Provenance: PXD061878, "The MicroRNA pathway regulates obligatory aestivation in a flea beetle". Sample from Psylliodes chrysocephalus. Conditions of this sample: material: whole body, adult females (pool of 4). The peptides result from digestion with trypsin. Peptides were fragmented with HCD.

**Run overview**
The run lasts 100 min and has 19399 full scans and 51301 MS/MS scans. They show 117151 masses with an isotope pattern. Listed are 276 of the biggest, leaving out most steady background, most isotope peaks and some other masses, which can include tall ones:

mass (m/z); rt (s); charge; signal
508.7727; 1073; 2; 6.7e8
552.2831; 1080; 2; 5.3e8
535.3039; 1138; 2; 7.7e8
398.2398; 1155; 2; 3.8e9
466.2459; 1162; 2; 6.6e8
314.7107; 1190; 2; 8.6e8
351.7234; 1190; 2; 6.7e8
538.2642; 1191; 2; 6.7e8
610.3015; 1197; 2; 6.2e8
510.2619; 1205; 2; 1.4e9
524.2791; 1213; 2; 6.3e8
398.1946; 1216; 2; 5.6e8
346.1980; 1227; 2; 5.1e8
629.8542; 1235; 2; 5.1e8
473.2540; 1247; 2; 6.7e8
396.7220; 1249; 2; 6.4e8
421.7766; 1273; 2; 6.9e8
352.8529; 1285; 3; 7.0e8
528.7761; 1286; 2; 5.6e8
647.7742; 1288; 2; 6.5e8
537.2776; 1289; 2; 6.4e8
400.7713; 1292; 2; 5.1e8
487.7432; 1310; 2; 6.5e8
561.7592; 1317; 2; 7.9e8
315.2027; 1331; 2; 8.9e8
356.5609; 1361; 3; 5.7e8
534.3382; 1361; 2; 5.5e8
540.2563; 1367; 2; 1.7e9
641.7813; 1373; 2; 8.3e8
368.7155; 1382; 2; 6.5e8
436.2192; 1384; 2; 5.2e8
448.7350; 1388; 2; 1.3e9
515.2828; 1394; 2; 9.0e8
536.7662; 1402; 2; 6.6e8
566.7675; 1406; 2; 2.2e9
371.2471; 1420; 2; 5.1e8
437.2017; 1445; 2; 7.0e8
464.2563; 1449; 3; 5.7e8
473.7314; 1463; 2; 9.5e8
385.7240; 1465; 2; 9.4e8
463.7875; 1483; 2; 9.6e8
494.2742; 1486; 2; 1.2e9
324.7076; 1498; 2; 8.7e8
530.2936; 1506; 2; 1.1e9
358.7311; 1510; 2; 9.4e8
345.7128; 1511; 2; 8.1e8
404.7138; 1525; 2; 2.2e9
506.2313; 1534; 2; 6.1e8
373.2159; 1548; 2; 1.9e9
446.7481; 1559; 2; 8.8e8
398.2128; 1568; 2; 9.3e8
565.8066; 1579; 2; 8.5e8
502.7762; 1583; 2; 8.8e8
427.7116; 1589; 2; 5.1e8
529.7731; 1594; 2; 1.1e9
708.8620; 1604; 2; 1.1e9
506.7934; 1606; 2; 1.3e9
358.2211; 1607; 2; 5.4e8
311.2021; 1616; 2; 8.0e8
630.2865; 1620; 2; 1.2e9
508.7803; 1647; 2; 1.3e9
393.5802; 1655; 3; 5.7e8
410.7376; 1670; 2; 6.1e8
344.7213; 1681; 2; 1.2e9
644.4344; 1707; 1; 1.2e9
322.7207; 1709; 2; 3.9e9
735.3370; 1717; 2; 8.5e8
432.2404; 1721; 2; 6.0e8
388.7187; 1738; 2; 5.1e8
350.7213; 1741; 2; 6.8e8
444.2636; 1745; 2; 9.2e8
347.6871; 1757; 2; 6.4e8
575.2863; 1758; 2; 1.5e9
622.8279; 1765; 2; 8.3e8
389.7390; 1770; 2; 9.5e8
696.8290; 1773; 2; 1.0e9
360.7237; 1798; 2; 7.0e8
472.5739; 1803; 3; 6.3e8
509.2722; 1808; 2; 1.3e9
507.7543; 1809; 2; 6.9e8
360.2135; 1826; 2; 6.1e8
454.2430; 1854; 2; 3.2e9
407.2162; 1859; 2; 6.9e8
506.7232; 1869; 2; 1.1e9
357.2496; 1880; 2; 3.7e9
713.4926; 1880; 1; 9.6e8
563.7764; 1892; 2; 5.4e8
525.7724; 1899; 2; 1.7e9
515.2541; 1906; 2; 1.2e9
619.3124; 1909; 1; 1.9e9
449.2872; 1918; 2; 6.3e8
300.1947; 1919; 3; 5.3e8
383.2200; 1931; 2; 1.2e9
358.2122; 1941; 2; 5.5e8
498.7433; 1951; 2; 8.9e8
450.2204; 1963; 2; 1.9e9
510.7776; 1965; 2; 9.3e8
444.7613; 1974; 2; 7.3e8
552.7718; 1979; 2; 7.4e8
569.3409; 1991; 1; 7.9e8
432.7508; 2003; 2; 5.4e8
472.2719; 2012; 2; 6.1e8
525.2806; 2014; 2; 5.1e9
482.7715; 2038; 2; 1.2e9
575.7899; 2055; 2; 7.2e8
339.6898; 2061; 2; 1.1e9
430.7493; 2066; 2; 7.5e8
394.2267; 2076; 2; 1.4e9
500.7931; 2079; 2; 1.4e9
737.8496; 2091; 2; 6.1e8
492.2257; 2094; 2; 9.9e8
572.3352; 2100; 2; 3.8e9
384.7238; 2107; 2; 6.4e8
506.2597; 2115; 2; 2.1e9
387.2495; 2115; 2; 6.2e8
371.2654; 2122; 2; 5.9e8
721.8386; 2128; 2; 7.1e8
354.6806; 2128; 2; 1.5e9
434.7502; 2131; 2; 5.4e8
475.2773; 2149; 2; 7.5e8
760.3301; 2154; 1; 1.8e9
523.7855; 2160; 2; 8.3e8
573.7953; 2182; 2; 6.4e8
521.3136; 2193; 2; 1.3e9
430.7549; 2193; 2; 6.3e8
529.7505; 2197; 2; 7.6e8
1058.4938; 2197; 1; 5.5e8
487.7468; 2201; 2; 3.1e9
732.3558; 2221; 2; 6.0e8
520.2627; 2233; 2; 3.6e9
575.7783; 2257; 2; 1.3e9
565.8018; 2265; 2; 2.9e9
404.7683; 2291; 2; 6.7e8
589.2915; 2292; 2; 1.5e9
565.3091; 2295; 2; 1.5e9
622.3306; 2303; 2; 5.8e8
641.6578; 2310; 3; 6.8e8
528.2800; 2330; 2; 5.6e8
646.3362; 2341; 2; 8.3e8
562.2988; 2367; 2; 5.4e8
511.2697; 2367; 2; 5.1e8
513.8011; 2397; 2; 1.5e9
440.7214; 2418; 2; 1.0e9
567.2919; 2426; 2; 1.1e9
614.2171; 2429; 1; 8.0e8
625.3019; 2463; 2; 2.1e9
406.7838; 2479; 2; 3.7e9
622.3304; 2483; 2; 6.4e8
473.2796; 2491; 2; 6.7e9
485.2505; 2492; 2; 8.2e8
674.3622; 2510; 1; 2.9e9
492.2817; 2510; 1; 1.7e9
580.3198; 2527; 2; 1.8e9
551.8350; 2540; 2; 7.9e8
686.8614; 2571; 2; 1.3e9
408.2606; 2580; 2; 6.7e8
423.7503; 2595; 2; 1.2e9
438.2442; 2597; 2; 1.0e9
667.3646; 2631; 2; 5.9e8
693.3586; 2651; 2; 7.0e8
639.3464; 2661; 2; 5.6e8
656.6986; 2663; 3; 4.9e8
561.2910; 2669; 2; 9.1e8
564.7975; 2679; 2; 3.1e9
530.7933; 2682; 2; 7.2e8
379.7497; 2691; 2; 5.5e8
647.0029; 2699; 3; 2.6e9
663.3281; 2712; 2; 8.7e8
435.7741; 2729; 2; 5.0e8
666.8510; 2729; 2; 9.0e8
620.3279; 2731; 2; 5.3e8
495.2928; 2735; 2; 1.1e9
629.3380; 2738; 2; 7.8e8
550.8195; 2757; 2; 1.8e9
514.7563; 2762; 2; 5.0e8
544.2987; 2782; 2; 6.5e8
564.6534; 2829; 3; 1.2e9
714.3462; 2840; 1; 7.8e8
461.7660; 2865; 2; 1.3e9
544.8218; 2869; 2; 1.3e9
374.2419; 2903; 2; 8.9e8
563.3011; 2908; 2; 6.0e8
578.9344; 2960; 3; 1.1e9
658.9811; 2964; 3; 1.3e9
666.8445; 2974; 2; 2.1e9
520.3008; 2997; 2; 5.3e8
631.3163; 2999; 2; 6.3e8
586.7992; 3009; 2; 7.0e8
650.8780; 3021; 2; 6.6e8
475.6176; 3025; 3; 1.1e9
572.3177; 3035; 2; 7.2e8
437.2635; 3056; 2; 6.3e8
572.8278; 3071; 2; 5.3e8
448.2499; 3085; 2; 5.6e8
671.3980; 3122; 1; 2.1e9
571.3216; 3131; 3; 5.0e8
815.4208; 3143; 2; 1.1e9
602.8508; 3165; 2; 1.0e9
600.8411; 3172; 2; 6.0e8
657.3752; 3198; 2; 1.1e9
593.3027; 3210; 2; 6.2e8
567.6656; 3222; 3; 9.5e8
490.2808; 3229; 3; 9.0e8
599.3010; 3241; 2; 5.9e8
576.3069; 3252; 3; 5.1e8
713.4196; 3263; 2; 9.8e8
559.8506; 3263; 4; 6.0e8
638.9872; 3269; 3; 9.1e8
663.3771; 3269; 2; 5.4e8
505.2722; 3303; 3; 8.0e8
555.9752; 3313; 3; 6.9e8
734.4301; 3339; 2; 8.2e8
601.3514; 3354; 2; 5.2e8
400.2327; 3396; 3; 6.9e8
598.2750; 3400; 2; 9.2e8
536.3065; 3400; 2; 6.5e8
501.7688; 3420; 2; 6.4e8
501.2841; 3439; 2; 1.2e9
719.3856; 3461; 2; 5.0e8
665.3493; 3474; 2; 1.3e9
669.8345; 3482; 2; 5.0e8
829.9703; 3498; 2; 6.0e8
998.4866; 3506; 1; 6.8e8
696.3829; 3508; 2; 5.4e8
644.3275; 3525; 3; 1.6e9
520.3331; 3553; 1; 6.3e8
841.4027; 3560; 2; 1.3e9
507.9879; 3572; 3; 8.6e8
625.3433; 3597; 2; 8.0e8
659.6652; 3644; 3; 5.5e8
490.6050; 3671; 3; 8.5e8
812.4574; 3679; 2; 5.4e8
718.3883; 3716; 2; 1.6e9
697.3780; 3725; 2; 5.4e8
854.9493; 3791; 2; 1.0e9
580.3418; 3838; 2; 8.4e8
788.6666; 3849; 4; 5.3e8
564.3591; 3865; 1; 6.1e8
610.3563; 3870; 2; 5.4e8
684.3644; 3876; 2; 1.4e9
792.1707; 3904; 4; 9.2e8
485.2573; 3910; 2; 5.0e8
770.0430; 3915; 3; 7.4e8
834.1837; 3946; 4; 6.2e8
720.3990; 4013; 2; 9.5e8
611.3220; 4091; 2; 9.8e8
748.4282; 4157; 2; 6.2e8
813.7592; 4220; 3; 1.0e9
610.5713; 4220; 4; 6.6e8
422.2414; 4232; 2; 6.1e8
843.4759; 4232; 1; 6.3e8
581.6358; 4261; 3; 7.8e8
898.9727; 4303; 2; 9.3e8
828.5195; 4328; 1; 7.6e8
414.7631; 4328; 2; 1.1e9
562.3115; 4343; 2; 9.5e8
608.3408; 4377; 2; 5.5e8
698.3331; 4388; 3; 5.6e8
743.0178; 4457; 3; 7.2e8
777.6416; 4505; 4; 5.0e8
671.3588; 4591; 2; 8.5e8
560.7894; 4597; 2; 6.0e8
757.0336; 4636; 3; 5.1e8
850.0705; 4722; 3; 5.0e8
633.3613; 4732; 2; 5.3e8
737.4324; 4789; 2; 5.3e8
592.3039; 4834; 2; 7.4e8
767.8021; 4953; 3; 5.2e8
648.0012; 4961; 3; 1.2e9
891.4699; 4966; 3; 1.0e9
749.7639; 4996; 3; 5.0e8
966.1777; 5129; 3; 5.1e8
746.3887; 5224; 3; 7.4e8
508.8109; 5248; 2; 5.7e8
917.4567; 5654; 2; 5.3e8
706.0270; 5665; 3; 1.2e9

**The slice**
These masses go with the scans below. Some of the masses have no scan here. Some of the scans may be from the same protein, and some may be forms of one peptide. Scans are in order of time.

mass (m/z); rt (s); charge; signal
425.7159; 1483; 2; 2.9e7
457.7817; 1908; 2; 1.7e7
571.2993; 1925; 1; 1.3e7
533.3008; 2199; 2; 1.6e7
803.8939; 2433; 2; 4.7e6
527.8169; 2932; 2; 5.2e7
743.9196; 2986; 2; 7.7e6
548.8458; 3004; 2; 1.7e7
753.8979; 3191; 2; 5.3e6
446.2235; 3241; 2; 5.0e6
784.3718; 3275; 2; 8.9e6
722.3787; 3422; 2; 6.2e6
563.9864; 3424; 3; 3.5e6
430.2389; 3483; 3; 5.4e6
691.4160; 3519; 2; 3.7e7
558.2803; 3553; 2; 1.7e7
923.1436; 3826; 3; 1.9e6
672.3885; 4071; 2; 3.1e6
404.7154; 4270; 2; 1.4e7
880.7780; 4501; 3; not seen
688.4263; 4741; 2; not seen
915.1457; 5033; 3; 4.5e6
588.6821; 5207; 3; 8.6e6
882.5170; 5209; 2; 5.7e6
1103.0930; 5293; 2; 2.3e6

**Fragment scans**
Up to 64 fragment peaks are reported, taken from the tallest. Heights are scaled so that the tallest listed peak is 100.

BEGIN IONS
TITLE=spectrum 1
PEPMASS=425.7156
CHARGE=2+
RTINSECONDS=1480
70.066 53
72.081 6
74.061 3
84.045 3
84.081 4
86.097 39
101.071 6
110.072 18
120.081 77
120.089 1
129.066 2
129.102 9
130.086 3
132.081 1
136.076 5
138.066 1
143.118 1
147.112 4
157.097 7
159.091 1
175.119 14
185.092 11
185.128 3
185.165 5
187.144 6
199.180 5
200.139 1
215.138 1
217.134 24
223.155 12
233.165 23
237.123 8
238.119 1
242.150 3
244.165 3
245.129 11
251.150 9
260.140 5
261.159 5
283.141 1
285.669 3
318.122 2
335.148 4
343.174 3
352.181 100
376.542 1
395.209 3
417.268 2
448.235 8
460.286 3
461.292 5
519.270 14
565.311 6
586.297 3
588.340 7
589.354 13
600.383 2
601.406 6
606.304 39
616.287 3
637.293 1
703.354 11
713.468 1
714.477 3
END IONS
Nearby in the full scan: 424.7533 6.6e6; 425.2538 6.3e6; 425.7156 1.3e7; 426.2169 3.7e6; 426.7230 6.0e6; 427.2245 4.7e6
Annotated peaks: y6^2+ 352.181 | immonium F 120.081 | immonium P 70.066 | immonium L/I 86.097 | y5 606.304 | a2 217.134 | y1 175.119 | y6 703.354 | b2 245.129 | internal TI-CO 187.144 | immonium T 74.061 | y6-H2O^2+ 343.174 | internal TI 215.138
Proposed sequence: FPGC[Carbamidomethyl]TIR - low, 45%

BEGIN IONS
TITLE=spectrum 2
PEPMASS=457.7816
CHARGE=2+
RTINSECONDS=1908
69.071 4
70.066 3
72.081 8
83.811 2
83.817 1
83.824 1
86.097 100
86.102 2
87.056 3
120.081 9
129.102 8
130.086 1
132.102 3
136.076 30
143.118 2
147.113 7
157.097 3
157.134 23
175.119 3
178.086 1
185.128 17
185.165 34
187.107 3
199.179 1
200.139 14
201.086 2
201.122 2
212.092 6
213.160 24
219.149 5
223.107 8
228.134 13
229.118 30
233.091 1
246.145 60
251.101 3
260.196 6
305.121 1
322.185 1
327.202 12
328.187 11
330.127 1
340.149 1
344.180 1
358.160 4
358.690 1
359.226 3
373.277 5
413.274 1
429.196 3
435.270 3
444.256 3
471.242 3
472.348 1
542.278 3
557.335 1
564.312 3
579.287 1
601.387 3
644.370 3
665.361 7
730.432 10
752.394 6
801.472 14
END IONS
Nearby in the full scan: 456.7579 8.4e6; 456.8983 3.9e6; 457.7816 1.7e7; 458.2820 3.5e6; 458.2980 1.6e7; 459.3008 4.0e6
Annotated peaks: immonium L/I 86.097 | a2 157.134 | b2 185.128 | y7 801.472 | y6 730.432 | y1-H2O 129.102 | immonium V 72.081 | y1 147.113 | y2 260.196 | y3 373.277 | internal EEV 358.160 | internal AEEV 429.196 | internal EEVL 471.242 | b5 542.278 | y5 601.387 | y4 472.348 | internal EEV-H2O 340.149 | internal AEE 330.127 | y1-NH3 130.086
Proposed sequence: IAEEVLLK - medium, 80%; LAELDLLK - very low, 15%

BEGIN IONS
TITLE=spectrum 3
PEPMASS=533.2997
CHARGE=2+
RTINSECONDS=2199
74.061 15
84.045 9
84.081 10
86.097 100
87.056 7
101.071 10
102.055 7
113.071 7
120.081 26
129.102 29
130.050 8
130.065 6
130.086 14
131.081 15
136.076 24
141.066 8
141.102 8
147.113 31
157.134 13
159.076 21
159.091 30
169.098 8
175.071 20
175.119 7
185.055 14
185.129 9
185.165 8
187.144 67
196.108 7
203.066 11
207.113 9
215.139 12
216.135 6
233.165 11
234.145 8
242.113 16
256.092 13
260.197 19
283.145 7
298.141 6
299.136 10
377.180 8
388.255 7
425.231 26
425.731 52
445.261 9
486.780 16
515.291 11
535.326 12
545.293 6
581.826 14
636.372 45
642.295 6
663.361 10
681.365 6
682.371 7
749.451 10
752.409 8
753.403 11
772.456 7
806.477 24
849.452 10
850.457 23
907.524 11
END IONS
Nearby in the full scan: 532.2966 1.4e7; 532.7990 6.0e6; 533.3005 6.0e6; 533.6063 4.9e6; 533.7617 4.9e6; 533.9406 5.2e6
Annotated peaks: immonium L/I 86.097 | y5 636.372 | y1 147.113 | y1-H2O 129.102 | immonium F 120.081 | y7 806.477 | b2 159.076 | y2 260.197 | b3-H2O 242.113 | a2 131.081 | immonium T 74.061 | y1-NH3 130.086 | y4 535.326 | y8 907.524 | immonium K-NH3 84.081 | b4-H2O 299.136 | y6 749.451 | immonium Q 101.071 | y8-H2O^2+ 445.261 | immonium Q-NH3 84.045 | internal TFQ 377.180 | b2-H2O 141.066 | y3 388.255
Proposed sequence: GTTGITFQLK - high, 99%

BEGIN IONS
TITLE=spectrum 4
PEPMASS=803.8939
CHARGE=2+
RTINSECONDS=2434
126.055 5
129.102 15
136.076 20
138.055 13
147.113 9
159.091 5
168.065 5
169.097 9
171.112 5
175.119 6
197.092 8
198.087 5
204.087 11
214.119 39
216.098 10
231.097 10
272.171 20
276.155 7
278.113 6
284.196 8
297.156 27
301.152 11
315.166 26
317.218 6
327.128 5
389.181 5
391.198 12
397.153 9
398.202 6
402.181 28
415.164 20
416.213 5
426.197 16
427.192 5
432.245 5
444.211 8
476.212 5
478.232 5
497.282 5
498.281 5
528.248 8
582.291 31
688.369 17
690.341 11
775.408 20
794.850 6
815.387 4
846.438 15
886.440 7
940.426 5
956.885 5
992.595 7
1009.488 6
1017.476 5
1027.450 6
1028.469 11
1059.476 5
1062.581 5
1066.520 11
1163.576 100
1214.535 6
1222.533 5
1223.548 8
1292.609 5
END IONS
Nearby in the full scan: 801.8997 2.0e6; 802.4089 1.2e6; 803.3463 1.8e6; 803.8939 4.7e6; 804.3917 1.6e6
Annotated peaks: y11 1163.576 | b2 214.119 | y11^2+ 582.291 | b3-H2O 297.156 | b3 315.166 | immonium Y 136.076 | y7 775.408 | y6 688.369 | b4-H2O 426.197 | y8 846.438 | y1-H2O 129.102 | y10 1066.520 | internal NT 216.098 | internal TE 231.097 | y1 147.113 | b4 444.211 | b2-NH3 197.092 | internal NT-H2O 198.087 | internal PGYAS 476.212 | a4 416.213 | y12 1292.609 | y4 478.232 | internal PGYA 389.181
Proposed sequence: VNTEPGYASPLEAMK - high, 99%

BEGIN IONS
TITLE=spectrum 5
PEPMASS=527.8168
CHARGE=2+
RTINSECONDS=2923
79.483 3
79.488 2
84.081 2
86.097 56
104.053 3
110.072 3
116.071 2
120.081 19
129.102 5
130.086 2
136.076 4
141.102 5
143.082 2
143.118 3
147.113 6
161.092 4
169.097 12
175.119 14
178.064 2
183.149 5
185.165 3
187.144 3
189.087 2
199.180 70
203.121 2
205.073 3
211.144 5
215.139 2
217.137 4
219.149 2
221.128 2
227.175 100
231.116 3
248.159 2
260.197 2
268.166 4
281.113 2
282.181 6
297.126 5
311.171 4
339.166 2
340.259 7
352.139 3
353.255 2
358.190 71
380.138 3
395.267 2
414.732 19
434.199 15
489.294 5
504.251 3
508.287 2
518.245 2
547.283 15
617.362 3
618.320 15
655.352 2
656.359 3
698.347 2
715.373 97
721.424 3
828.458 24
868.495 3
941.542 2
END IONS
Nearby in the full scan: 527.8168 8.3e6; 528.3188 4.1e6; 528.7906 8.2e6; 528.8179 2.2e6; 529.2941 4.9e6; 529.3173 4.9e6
Annotated peaks: b2 227.175 | y7 715.373 | y7^2+ 358.190 | a2 199.180 | immonium L/I 86.097 | y8 828.458 | y8^2+ 414.732 | y5 547.283 | y4 434.199 | y6 618.320 | y1 175.119 | internal PA 169.097 | b3 340.259 | internal LPA 282.181 | internal PA-CO 141.102 | internal LP 211.144 | internal LP-CO 183.149 | internal ILPA 395.267 | y7-NH3 698.347 | y9 941.542
Proposed sequence: LILPALGSDR - high, 99%

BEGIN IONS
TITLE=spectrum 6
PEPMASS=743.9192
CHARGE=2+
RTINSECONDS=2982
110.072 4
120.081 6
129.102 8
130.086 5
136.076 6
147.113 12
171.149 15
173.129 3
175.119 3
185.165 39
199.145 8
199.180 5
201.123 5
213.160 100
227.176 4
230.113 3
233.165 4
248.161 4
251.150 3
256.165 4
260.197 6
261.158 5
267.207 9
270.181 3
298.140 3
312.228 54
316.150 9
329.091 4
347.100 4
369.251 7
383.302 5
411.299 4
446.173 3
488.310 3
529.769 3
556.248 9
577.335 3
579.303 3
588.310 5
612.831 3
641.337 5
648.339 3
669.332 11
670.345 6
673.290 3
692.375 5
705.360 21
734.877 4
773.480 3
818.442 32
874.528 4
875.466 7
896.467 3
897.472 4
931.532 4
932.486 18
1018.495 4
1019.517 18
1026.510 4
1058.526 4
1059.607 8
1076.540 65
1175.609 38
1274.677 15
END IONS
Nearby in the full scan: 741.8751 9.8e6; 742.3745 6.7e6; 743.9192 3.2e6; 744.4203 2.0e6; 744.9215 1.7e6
Annotated peaks: b2 213.160 | y11 1076.540 | b3 312.228 | a2 185.165 | y12 1175.609 | y7 818.442 | y6 705.360 | y10 1019.517 | y9 932.486 | internal VV-CO 171.149 | y13 1274.677 | y1 147.113 | internal VV 199.145 | y1-H2O 129.102 | y8 875.466 | internal LVVG 369.251 | y2 260.197 | y12^2+ 588.310 | y1-NH3 130.086 | a4 383.302 | internal VVG 256.165 | y11-H2O 1058.526 | internal GC[Carbamidomethyl]E-H2O 329.091 | b4 411.299 | internal GC[Carbamidomethyl]E 347.100 | y12-H2O^2+ 579.303 | y11-H2O^2+ 529.769 | y5 648.339 | y4 488.310 | internal GC[Carbamidomethyl]EV 446.173
Proposed sequence: VLVVGSGGIGC[Carbamidomethyl]EVLK - high, 99%

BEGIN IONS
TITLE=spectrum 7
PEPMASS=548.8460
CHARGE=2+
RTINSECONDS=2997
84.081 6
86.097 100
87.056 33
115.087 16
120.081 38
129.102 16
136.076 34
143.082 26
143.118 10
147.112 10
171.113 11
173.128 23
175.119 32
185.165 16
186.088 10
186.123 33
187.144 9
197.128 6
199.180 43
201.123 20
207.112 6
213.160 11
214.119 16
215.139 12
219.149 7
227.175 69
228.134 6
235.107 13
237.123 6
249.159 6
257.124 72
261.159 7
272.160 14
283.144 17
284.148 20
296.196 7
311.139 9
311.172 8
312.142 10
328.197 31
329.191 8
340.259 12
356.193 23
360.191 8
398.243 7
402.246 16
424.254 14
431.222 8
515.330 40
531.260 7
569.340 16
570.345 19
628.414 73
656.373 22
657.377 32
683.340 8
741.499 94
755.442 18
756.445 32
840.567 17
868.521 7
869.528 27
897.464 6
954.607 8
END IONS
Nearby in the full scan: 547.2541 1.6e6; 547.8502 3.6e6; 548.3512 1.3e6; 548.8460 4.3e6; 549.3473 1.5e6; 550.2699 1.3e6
Annotated peaks: immonium L/I 86.097 | y6 741.499 | y5 628.414 | b3 257.124 | y4 515.330 | immonium N 87.056 | y1 175.119 | a4 328.197 | b2 143.082 | b4 356.193 | y7 840.567 | a2 115.087 | y3 402.246 | y8 954.607 | internal ANVL 398.243
Proposed sequence: AANVLLINIR - high, 99%
Another precursor seems to contribute: ILIVSPLPSR (2+, m/z 547.85): b2 227.175 | b3 340.259 | y5 569.340 | y6 656.373 | y7 755.442 | y8 868.521

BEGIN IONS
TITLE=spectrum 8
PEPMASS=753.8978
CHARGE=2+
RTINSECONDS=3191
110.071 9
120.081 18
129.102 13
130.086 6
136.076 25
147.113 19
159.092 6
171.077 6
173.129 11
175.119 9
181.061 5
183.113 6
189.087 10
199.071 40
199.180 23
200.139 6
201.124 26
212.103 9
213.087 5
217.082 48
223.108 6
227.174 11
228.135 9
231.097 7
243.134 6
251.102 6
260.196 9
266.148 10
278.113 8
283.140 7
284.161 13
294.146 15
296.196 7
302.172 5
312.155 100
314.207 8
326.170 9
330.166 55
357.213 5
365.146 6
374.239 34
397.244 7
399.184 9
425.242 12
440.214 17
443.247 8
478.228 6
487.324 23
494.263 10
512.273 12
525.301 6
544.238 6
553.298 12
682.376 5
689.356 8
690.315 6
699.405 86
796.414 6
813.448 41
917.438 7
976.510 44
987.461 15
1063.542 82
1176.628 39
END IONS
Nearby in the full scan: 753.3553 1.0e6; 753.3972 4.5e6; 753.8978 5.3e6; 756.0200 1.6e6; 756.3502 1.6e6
Annotated peaks: b3-H2O 312.155 | y6 699.405 | y9 1063.542 | b3 330.166 | b2 217.082 | y8 976.510 | y7 813.448 | b2-H2O 199.071 | y10 1176.628 | y3 374.239 | internal SI 201.124 | immonium Y 136.076 | internal IL-CO 199.180 | y4 487.324 | y1 147.113 | internal NPDI 440.214 | y1-H2O 129.102 | internal PDINI 553.298 | b4-H2O 425.242 | b5-H2O 512.273 | internal SI-CO 173.129 | internal IL 227.174 | a2 189.087 | internal PDI 326.170 | internal NP 212.103 | y2 260.196 | internal IN 228.135 | internal SIL 314.207 | internal YN 278.113 | b4 443.247 | internal SIL-H2O 296.196 | internal SY 251.102 | internal SI-H2O 183.113 | internal LSYN 478.228 | y7-NH3 796.414 | y1-NH3 130.086 | internal SYN 365.146 | internal SY-CO 223.108 | internal IN-CO 200.139 | internal PD 213.087 | y3-NH3 357.213 | y6-NH3 682.376 | a3 302.172
Proposed sequence: ESILSYNPDINIK with an M+1 precursor - high, 99%

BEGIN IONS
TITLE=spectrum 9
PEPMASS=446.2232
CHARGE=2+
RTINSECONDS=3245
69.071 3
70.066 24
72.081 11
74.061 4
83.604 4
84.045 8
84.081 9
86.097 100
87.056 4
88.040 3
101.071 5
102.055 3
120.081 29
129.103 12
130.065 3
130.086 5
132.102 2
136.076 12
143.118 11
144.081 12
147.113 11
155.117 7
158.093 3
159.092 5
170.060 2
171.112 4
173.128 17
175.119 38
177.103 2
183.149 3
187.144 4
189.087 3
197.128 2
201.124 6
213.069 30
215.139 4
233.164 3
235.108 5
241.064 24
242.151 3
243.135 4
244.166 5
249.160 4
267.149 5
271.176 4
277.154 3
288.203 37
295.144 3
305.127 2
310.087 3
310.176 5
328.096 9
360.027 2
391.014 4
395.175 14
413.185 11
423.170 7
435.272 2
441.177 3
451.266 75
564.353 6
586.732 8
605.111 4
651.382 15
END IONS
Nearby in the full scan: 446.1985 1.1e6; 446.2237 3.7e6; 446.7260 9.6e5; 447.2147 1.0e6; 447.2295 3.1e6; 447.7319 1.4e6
Annotated peaks: immonium L/I 86.097 | y3 451.266 | y1 175.119 | y2 288.203 | a2 213.069 | b2 241.064 | immonium P 70.066 | internal SI-CO 173.128 | y5 651.382 | immonium Y 136.076 | a4 413.185 | b3 328.096 | b4-H2O 423.170 | y4 564.353 | internal SI 201.124 | y2-NH3 271.176 | internal IY-CO 249.160 | internal IY 277.154 | y1-NH3 158.093 | b4 441.177 | b3-H2O 310.087
Proposed sequence: C[Pyro-carbamidomethyl]PSIYLR - medium, 75%

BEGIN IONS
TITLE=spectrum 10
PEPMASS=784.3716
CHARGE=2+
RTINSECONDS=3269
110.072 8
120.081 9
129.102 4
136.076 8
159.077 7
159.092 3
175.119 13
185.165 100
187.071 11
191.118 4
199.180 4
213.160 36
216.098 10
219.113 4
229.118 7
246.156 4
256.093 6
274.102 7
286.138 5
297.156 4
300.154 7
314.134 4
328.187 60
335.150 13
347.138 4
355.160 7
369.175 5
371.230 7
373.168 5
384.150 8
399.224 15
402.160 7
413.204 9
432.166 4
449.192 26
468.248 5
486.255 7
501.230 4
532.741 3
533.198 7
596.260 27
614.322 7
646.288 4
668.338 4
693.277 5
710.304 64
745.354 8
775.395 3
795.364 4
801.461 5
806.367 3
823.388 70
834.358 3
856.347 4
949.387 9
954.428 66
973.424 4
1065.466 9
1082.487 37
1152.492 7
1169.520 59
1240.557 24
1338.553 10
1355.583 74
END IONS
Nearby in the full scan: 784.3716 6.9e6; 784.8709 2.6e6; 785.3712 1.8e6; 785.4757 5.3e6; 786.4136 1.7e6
Annotated peaks: a2 185.165 | y11 1355.583 | y6 823.388 | y7 954.428 | y5 710.304 | b3 328.187 | y9 1169.520 | y8 1082.487 | b2 213.160 | y4 596.260 | y3 449.192 | y10 1240.557 | b4 399.224 | y1 175.119 | y2 335.150 | internal DA 187.071 | y11-NH3 1338.553 | internal SQ 216.098 | y8-NH3 1065.466 | immonium F 120.081 | b7 745.354 | internal IDA 300.154 | internal ID 229.118 | b5 486.255 | internal DAS 274.102 | internal DASQ 402.160 | y9-NH3 1152.492 | a4 371.230 | internal AS 159.077 | internal DAS-H2O 256.093 | y5-NH3 693.277 | b5-H2O 468.248 | y3-NH3 432.166 | internal SQM 347.138 | y6-NH3 806.367
Proposed sequence: VIDASQMLNFNC[Carbamidomethyl]R - high, 99%

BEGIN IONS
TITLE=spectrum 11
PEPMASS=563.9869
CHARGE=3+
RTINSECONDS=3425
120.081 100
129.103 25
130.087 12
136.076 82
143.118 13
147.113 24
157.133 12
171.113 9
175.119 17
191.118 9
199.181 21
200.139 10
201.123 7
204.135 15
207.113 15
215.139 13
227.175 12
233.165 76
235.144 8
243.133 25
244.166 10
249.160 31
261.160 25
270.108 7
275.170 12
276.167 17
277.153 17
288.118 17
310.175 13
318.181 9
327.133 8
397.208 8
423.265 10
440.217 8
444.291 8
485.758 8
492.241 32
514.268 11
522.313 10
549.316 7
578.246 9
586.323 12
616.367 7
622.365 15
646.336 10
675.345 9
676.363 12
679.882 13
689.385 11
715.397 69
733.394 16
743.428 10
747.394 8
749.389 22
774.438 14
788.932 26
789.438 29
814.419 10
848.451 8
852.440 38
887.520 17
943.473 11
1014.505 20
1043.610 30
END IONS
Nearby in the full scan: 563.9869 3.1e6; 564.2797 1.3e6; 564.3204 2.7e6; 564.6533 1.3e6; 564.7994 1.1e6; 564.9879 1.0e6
Annotated peaks: immonium F 120.081 | a2 233.165 | y14^2+ 715.397 | y10 1043.610 | y15^2+ M+1 789.438 | y15^2+ 788.932 | b2 261.160 | y1-H2O 129.103 | y1 147.113 | internal ADT 288.118 | y8 887.520 | y12^2+ 622.365 | y2 204.135 | y7 774.438 | y13^2+ 679.882 | y1-NH3 130.087 | y3 275.170 | y6 646.336 | y10^2+ 522.313 | internal ADT-H2O 270.108
Proposed sequence: IFADTVGVLKEELAGK - high, 99%

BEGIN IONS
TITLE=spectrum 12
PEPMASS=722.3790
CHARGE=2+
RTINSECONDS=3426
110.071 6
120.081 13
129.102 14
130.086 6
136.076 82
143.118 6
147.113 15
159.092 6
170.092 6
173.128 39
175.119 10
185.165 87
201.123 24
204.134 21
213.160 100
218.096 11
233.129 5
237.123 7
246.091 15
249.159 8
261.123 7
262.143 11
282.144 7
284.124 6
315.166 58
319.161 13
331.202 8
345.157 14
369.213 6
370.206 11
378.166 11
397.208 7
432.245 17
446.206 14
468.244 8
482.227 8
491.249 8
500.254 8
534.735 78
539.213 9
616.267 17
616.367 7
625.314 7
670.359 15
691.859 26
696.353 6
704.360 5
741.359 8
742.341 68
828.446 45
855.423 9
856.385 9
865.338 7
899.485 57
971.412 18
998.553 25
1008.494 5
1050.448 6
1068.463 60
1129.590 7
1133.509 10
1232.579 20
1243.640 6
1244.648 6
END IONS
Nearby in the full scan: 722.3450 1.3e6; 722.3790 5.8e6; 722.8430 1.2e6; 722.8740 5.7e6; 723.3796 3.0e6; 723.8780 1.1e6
Annotated peaks: b3 315.166 | y9 899.485 | y8 828.446 | a2 173.128 | y10 998.553 | b2 201.123 | y2 204.134 | y4 432.245 | y1 147.113 | y1-H2O 129.102 | internal NMV 345.157 | b4 446.206 | y3 319.161 | y11 1129.590 | internal PDAI 397.208 | y6 616.367 | internal APD 284.124 | y1-NH3 130.086 | y12 M+1 1244.648 | y12 1243.640
Proposed sequence: SLNMVAPDAILDGK - high, 99%

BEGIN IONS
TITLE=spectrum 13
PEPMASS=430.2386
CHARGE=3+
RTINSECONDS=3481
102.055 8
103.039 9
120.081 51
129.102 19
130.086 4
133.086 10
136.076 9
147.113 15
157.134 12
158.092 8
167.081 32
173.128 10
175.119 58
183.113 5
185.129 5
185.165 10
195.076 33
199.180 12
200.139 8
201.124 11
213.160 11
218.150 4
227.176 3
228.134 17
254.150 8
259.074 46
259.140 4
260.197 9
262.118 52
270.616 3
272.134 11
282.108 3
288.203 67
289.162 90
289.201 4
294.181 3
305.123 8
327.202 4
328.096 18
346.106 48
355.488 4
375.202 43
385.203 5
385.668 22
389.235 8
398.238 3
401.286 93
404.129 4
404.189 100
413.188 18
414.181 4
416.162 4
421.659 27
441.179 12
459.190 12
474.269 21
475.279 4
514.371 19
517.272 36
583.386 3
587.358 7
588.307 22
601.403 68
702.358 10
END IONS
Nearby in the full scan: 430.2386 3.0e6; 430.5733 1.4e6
Annotated peaks: y3 404.189 | y2 289.162 | y1 175.119 | b2 262.118 | immonium F 120.081 | b3 375.202 | y4 517.272 | y5 588.307 | b4 474.269 | y2-NH3 272.134 | y6 702.358 | y1-NH3 158.092 | b5 587.358 | internal NIV 327.202 | y4^2+ 259.140 | internal VLNA 398.238
Proposed sequence: FNIVLNALDNR - high, 99%

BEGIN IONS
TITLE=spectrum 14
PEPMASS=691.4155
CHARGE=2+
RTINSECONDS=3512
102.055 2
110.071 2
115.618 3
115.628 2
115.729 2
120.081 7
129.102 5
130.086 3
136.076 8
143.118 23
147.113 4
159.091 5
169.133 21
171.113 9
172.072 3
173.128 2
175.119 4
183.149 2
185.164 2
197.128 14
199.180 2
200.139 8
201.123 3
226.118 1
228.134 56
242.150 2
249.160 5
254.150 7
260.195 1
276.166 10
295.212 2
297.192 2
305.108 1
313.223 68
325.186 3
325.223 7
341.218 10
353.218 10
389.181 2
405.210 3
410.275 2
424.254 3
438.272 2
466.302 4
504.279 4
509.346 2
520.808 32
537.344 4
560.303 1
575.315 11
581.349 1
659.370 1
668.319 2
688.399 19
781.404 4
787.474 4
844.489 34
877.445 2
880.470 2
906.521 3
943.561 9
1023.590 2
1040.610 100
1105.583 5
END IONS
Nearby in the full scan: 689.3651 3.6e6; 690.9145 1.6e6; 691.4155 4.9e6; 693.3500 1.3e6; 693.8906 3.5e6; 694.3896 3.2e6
Annotated peaks: none made
Proposed sequence: none found

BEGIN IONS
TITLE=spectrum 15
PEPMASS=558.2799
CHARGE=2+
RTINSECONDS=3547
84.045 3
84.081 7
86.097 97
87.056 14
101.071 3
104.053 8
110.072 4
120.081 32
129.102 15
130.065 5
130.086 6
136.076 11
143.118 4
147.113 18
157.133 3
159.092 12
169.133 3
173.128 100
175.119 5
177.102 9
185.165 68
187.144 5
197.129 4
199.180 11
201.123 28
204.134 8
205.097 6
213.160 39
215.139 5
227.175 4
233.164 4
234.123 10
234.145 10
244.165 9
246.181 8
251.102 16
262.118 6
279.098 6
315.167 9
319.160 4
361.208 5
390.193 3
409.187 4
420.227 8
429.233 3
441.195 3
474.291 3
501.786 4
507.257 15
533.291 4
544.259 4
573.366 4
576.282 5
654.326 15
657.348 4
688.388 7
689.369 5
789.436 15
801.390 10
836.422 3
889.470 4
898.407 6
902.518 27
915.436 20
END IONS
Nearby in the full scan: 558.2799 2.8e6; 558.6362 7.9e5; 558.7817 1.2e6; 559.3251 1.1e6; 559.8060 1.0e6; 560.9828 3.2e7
Annotated peaks: a2 173.128 | immonium L/I 86.097 | immonium F 120.081 | b2 201.123 | y7 915.436 | y1 147.113 | y4 507.257 | y5 654.326 | y1-H2O 129.102 | immonium N 87.056 | immonium W 159.092 | y6 801.390 | internal NF-CO 234.123 | y2 234.145 | b3 315.167 | y3 420.227 | immonium K-NH3 84.081 | y1-NH3 130.086 | internal NF 262.118 | y7-NH3 898.407 | internal NFF 409.187
Proposed sequence: SLNFFSWSK - high, 99%
Another precursor seems to contribute: IVITDVLDVK (2+, m/z 557.84): b2 213.160 | y2 246.181 | y3 361.208 | y4 474.291 | y6 688.388 | y7 789.436 | y8 902.518

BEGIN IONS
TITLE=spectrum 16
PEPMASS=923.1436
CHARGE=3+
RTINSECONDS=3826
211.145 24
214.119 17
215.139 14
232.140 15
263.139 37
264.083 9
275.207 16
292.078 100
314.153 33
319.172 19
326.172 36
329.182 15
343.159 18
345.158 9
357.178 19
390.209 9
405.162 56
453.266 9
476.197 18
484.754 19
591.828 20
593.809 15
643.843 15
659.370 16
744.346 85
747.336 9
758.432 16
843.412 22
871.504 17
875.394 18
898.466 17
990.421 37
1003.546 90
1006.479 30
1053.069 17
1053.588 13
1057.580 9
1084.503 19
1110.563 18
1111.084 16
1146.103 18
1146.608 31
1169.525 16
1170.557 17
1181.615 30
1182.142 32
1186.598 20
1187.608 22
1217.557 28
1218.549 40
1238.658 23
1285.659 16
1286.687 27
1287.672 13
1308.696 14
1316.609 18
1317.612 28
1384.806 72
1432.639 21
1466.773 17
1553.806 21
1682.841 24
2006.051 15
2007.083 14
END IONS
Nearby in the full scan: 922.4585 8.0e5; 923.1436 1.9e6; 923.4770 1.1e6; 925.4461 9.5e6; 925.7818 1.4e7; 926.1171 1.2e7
Annotated peaks: b2 292.078 | y19^2+ 1003.546 | b3 405.162 | y22^2+ M+1 1146.608 | y23^2+ 1181.615 | y16 1682.841 | y15 1553.806 | y22^2+ 1146.103 | y21^2+ 1110.563 | b4 476.197 | y17^2+ 898.466 | y14 1466.773 | y20^2+ 1053.069 | y2 275.207 | y19 2006.051 | y12 1308.696 | a2 264.083 | internal PLIE 453.266 | internal C[Carbamidomethyl]LA 345.158
Proposed sequence: MC[Carbamidomethyl]LAADVPLIESGTSGYSGQVELIKK with an M+1 precursor - fairly high, 90%

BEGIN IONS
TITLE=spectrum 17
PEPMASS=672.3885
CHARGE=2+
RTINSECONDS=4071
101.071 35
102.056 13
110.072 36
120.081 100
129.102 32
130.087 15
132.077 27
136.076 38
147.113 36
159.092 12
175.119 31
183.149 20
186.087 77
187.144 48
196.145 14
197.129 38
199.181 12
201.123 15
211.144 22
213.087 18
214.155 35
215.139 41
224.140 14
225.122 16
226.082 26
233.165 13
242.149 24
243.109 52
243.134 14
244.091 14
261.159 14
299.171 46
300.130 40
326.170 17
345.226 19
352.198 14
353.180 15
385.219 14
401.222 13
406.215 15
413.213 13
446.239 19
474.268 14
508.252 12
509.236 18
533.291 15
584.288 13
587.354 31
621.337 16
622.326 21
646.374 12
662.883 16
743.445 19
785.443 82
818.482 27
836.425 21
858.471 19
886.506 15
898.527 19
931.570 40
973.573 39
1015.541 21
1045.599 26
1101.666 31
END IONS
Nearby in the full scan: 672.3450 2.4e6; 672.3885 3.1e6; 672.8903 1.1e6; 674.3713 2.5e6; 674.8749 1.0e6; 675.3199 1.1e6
Annotated peaks: b2 243.109 | b3 300.130 | y8 931.570 | y1 147.113 | immonium Q 101.071 | y1-H2O 129.102 | y10 1101.666 | y7 818.482 | b2-NH3 226.082 | y3 406.215 | y1-NH3 130.087 | a4 385.219 | b4 413.213
Proposed sequence: NQGIISVLLC[Carbamidomethyl]VK - high, 99%

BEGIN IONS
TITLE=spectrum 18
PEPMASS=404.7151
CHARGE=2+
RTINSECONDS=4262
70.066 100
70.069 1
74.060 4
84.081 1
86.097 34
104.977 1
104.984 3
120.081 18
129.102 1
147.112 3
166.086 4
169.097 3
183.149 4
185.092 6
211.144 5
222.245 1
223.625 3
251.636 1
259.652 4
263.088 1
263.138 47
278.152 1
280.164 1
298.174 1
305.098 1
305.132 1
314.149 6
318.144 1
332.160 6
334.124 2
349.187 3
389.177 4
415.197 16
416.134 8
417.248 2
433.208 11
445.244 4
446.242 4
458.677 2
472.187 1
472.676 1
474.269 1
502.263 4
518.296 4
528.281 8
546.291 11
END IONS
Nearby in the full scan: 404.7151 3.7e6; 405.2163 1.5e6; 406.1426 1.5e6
Annotated peaks: immonium P 70.066 | y2 263.138 | immonium L/I 86.097 | immonium F 120.081 | b5 546.291 | internal PSFT 433.208 | b5-H2O 528.281 | internal PSF 332.160 | internal PS 185.092 | internal PSF-H2O 314.149 | b2 211.144 | b4 445.244 | a2 183.149 | y1 166.086 | immonium T 74.060 | a5 518.296 | a4 417.248 | b3 298.174 | b3-H2O 280.164
Proposed sequence: IPSFTPF - fairly high, 95%

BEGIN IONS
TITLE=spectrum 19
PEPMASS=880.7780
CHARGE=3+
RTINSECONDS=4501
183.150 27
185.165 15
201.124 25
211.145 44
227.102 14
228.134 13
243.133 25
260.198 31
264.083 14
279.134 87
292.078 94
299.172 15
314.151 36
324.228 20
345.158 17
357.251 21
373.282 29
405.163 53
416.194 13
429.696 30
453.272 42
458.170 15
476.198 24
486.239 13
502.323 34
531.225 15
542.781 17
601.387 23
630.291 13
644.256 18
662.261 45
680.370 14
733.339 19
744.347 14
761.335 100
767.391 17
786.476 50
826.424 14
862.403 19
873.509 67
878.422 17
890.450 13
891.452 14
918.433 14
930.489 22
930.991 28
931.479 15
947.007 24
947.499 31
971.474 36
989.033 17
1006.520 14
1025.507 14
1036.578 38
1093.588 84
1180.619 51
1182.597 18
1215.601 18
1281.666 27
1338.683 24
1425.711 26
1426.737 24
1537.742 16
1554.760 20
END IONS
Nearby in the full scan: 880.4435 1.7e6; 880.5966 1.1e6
Annotated peaks: b7 761.335 | b2 292.078 | y10 1093.588 | y8 873.509 | b3 405.163 | y11 1180.619 | y7 786.476 | b6 662.261 | internal PL 211.145 | internal PLIE 453.272 | y9 1036.578 | b9 971.474 | y4 502.323 | y2 260.198 | y3 373.282 | y18-NH3^2+ 930.991 | y12 1281.666 | internal PL-CO 183.150 | y14 1425.711 | internal IE 243.133 | b4 476.198 | y13 1338.683 | y5 601.387 | y18-H2O^2+ 930.489 | internal PLI 324.228 | y15 1554.760 | a7 733.339 | b6-H2O 644.256 | internal C[Carbamidomethyl]LA 345.158 | y19^2+ 989.033 | y15-NH3 1537.742 | a2 264.083 | internal C[Carbamidomethyl]LAA 416.194 | internal QV 228.134
Proposed sequence: MC[Carbamidomethyl]LAADVPLIESGTSGYSGQVELIK with an M+2 precursor - high, 99%

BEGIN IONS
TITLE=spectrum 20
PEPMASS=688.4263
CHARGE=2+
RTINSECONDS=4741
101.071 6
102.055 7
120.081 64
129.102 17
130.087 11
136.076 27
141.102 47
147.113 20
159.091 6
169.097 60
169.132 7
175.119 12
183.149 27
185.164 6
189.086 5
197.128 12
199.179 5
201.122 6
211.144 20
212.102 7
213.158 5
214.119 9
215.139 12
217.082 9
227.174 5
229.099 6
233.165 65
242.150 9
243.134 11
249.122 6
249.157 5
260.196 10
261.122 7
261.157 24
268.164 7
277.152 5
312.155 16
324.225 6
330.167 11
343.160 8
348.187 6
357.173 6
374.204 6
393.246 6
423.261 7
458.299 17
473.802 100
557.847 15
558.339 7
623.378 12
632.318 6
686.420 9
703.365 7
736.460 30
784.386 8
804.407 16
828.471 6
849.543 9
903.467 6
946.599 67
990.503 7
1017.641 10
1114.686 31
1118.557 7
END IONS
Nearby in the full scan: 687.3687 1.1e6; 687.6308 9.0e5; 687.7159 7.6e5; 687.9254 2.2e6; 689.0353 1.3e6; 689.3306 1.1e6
Annotated peaks: y8^2+ 473.802 | y8 946.599 | a2 233.165 | immonium F 120.081 | internal PA 169.097 | internal PA-CO 141.102 | y10 1114.686 | y6 736.460 | immonium Y 136.076 | internal PI-CO 183.149 | b2 261.157 | internal PI 211.144 | y1 147.113 | y1-H2O 129.102 | y10^2+ 557.847 | y5 623.378 | y1-NH3 130.087 | y2 260.196 | y9 1017.641 | y7 849.543 | y3 423.261 | internal LS 201.122 | internal PIL 324.225 | internal IL-CO 199.179 | internal IL 227.174
Proposed sequence: LFPAPILSIYLK with an M+1 precursor - high, 99%

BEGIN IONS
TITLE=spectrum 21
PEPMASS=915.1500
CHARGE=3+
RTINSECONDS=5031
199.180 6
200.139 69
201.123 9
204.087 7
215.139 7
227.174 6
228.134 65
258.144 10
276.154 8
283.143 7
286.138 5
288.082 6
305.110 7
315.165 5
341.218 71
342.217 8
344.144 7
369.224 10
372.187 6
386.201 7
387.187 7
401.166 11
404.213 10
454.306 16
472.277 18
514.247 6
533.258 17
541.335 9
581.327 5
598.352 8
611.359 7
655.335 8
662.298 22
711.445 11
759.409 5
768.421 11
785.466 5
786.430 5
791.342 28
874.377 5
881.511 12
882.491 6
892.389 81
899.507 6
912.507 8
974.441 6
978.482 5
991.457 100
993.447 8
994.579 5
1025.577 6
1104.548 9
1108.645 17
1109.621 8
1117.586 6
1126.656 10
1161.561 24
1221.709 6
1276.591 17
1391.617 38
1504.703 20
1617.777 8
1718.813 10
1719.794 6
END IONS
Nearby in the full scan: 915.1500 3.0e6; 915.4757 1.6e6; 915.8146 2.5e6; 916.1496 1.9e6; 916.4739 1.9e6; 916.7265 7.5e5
Annotated peaks: y8 991.457 | y7 892.389 | b3 341.218 | a2 200.139 | b2 228.134 | y12 1391.617 | y6 791.342 | y10 1161.561 | y5 662.298 | y13 1504.703 | b11-H2O 1108.645 | y4 533.258 | y11 1276.591 | b4 454.306 | internal LDDG 401.166 | b7 711.445 | y3 404.213 | b11 1126.656 | y2-H2O 258.144 | y15 1718.813 | y9 1104.548 | b5 541.335 | internal LS 201.123 | b11-NH3 1109.621 | b6 598.352 | y14 1617.777 | b9 912.507 | y2 276.154 | internal LDD 344.144 | internal LT 215.139 | y3-H2O 386.201 | y3-NH3 387.187 | internal IL 227.174 | internal SGIN 372.187 | internal DDG 288.082 | internal IL-CO 199.180 | b12-H2O 1221.709 | y8-NH3 974.441 | y7-H2O 874.377 | internal DGI 286.138 | internal INS 315.165 | b6-NH3 581.327
Proposed sequence: NILLSGINSLTILDDGIVTEEEQEK - high, 99%

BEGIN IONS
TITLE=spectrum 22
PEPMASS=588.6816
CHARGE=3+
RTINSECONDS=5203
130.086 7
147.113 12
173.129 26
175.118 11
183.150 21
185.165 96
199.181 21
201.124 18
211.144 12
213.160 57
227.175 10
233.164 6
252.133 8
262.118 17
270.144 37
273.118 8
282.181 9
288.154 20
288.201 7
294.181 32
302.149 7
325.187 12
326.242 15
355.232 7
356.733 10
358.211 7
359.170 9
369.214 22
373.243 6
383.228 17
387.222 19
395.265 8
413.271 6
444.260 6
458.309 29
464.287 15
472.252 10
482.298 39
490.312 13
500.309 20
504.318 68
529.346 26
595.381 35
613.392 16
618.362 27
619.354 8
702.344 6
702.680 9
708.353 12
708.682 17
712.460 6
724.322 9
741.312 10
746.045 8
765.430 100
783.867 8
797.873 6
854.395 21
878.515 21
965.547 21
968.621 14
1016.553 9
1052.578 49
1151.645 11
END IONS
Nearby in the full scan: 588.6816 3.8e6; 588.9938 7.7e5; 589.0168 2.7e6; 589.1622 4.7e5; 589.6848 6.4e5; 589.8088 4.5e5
Annotated peaks: y6 765.430 | a2 185.165 | y4 504.318 | b2 213.160 | y9 1052.578 | b5-H2O 482.298 | internal ISS-H2O 270.144 | b6-H2O 595.381 | y2 294.181 | y5 618.362 | internal IS-CO 173.129 | internal II-CO 199.181 | y7 878.515 | y8 965.547 | internal PI-CO 183.150 | b5 500.309 | internal ISS 288.154 | internal SSIV 387.222 | internal IS 201.124 | internal FN 262.118 | b6 613.392 | b3 326.242 | y1 147.113 | internal NPI 325.187 | internal PI 211.144 | y10 1151.645 | internal IFNP 472.252 | internal II 227.175 | internal FNP 359.170 | b4-H2O 395.265 | y1-NH3 130.086 | internal PIF 358.211 | b4 413.271 | b7 712.460
Proposed sequence: VIISSIVSSIFNPIFK - high, 99%

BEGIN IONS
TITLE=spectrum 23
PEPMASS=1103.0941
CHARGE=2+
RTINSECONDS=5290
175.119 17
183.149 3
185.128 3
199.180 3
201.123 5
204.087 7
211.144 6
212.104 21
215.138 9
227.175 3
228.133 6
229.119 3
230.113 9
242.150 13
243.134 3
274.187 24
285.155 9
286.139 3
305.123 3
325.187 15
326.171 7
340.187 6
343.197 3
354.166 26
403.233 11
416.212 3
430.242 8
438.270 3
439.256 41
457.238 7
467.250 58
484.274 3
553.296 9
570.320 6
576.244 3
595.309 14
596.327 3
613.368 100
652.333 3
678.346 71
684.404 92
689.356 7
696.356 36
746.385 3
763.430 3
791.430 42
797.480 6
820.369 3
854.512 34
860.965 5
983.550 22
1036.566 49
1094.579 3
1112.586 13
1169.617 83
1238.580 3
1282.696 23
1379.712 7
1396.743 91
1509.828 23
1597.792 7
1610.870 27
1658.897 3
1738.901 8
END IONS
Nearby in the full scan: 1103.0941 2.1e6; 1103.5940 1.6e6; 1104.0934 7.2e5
Annotated peaks: y5 613.368 | y6 684.404 | y13 1396.743 | y11 1169.617 | b6-H2O 678.346 | b4 467.250 | b9 1036.566 | b7-H2O 791.430 | a4 439.256 | b6 696.356 | y8 854.512 | y15 1610.870 | b3 354.166 | y2 274.187 | y14 1509.828 | y12 1282.696 | y9 983.550 | internal QT-H2O 212.104 | y1 175.119 | internal IQT-H2O 325.187 | b5 595.309 | internal IQ 242.150 | y10 1112.586 | y3 403.233 | internal TI 215.138 | internal QT 230.113 | internal NLG 285.155 | y13-NH3 1379.712 | a3 326.171 | internal QTIN 457.238 | y7 797.480 | internal IN 228.133 | internal PL 211.144 | internal PLE 340.187 | y16-H2O^2+ 860.965 | internal EV-CO 201.123 | internal PL-CO 183.149 | internal IQT 343.197 | internal LI-CO 199.180 | internal LI 227.175 | internal IA 185.128 | internal EL 243.134 | precursor-NH3^2+ 1094.579 | internal EV 229.119 | internal ELIQ 484.274
Proposed sequence: [Gln->pyro-Glu]-QELIQTINLGEEGIAPLEVR - high, 99%

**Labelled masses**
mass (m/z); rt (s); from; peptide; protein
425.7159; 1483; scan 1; FPGC[Carbamidomethyl]TIR (only a guess); SUMO-activating enzyme subunit (A0A9P0GBM9), if the peptide is right
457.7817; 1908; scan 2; IAEEVLLK (uncertain); THIF-type NAD/FAD binding fold domain-containing protein (A0A9P0GA14), if the peptide is right
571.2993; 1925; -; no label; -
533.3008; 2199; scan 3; GTTGITFQLK; Takeout (A0A9P0G9B1)
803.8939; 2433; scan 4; VNTEPGYASPLEAMK; Methanethiol oxidase (A0A9P0CVX5)
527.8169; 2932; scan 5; LILPALGSDR; Methanethiol oxidase (A0A9P0CVX5)
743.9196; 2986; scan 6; VLVVGSGGIGC[Carbamidomethyl]EVLK; SUMO-activating enzyme subunit (A0A9P0GBM9)
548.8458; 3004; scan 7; AANVLLINIR; THIF-type NAD/FAD binding fold domain-containing protein (A0A9P0GA14)
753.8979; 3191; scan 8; ESILSYNPDINIK with an M+1 precursor; SUMO-activating enzyme subunit (A0A9P0GBM9)
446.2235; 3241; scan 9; C[Pyro-carbamidomethyl]PSIYLR (uncertain); SUMO-activating enzyme subunit (A0A9P0GBM9), if the peptide is right
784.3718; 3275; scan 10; VIDASQMLNFNC[Carbamidomethyl]R; Methanethiol oxidase (A0A9P0CVX5)
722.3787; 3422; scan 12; SLNMVAPDAILDGK; SUMO-activating enzyme subunit (A0A9P0GBM9)
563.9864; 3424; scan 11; IFADTVGVLKEELAGK; SUMO-activating enzyme subunit (A0A9P0GBM9)
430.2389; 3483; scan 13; FNIVLNALDNR; SUMO-activating enzyme subunit (A0A9P0GBM9)
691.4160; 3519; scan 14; no label; -
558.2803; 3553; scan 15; SLNFFSWSK; Methanethiol oxidase (A0A9P0CVX5)
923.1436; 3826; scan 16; MC[Carbamidomethyl]LAADVPLIESGTSGYSGQVELIKK with an M+1 precursor; SUMO-activating enzyme subunit (A0A9P0GBM9)
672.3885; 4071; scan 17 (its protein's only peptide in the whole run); NQGIISVLLC[Carbamidomethyl]VK; O-acyltransferase WSD1 C-terminal domain-containing protein (A0A9P0CKG6) (rests on one peptide)
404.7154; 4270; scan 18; IPSFTPF; Takeout (A0A9P0G9B1)
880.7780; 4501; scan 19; MC[Carbamidomethyl]LAADVPLIESGTSGYSGQVELIK with an M+2 precursor; SUMO-activating enzyme subunit (A0A9P0GBM9)
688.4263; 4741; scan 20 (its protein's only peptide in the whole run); LFPAPILSIYLK with an M+1 precursor; O-acyltransferase WSD1 C-terminal domain-containing protein (A0A9P0CKG6) (rests on one peptide)
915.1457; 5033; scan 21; NILLSGINSLTILDDGIVTEEEQEK; THIF-type NAD/FAD binding fold domain-containing protein (A0A9P0GA14)
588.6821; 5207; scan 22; VIISSIVSSIFNPIFK; Takeout (A0A9P0G9B1)
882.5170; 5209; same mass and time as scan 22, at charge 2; VIISSIVSSIFNPIFK; Takeout (A0A9P0G9B1)
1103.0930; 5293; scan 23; [Gln->pyro-Glu]-QELIQTINLGEEGIAPLEVR; Methanethiol oxidase (A0A9P0CVX5)

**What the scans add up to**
- Scans 3, 18 and 22: 3 peptides of Takeout (PSYICH_LOCUS2767, A0A9P0G9B1). These scans cover residues 60-66, 75-84 and 222-237 of its 247 residues.
- Scans 4, 5, 10, 15 and 23: 5 peptides of Methanethiol oxidase (PSYICH_LOCUS7203, A0A9P0CVX5). These scans cover residues 2-16, 95-104, 122-134 and 228-256 of its 477 residues.
- Scans 6, 8, 11, 12, 13, 16 and 19: 7 peptides of SUMO-activating enzyme subunit (PSYICH_LOCUS6009, A0A9P0GBM9). These scans cover residues 14-28, 72-84, 103-113, 122-147, 306-321 and 455-468 of its 599 residues. Scans 1 and 9 may belong here too.
- Scans 7 and 21: 2 peptides of THIF-type NAD/FAD binding fold domain-containing protein (PSYICH_LOCUS3155, A0A9P0GA14). These scans cover residues 31-40 and 49-73 of its 335 residues. Scan 2 may belong here too.
- Scans 17 and 20: 2 peptides of O-acyltransferase WSD1 C-terminal domain-containing protein (PSYICH_LOCUS1727, A0A9P0CKG6). These scans cover residues 63-74 and 559-570 of its 666 residues.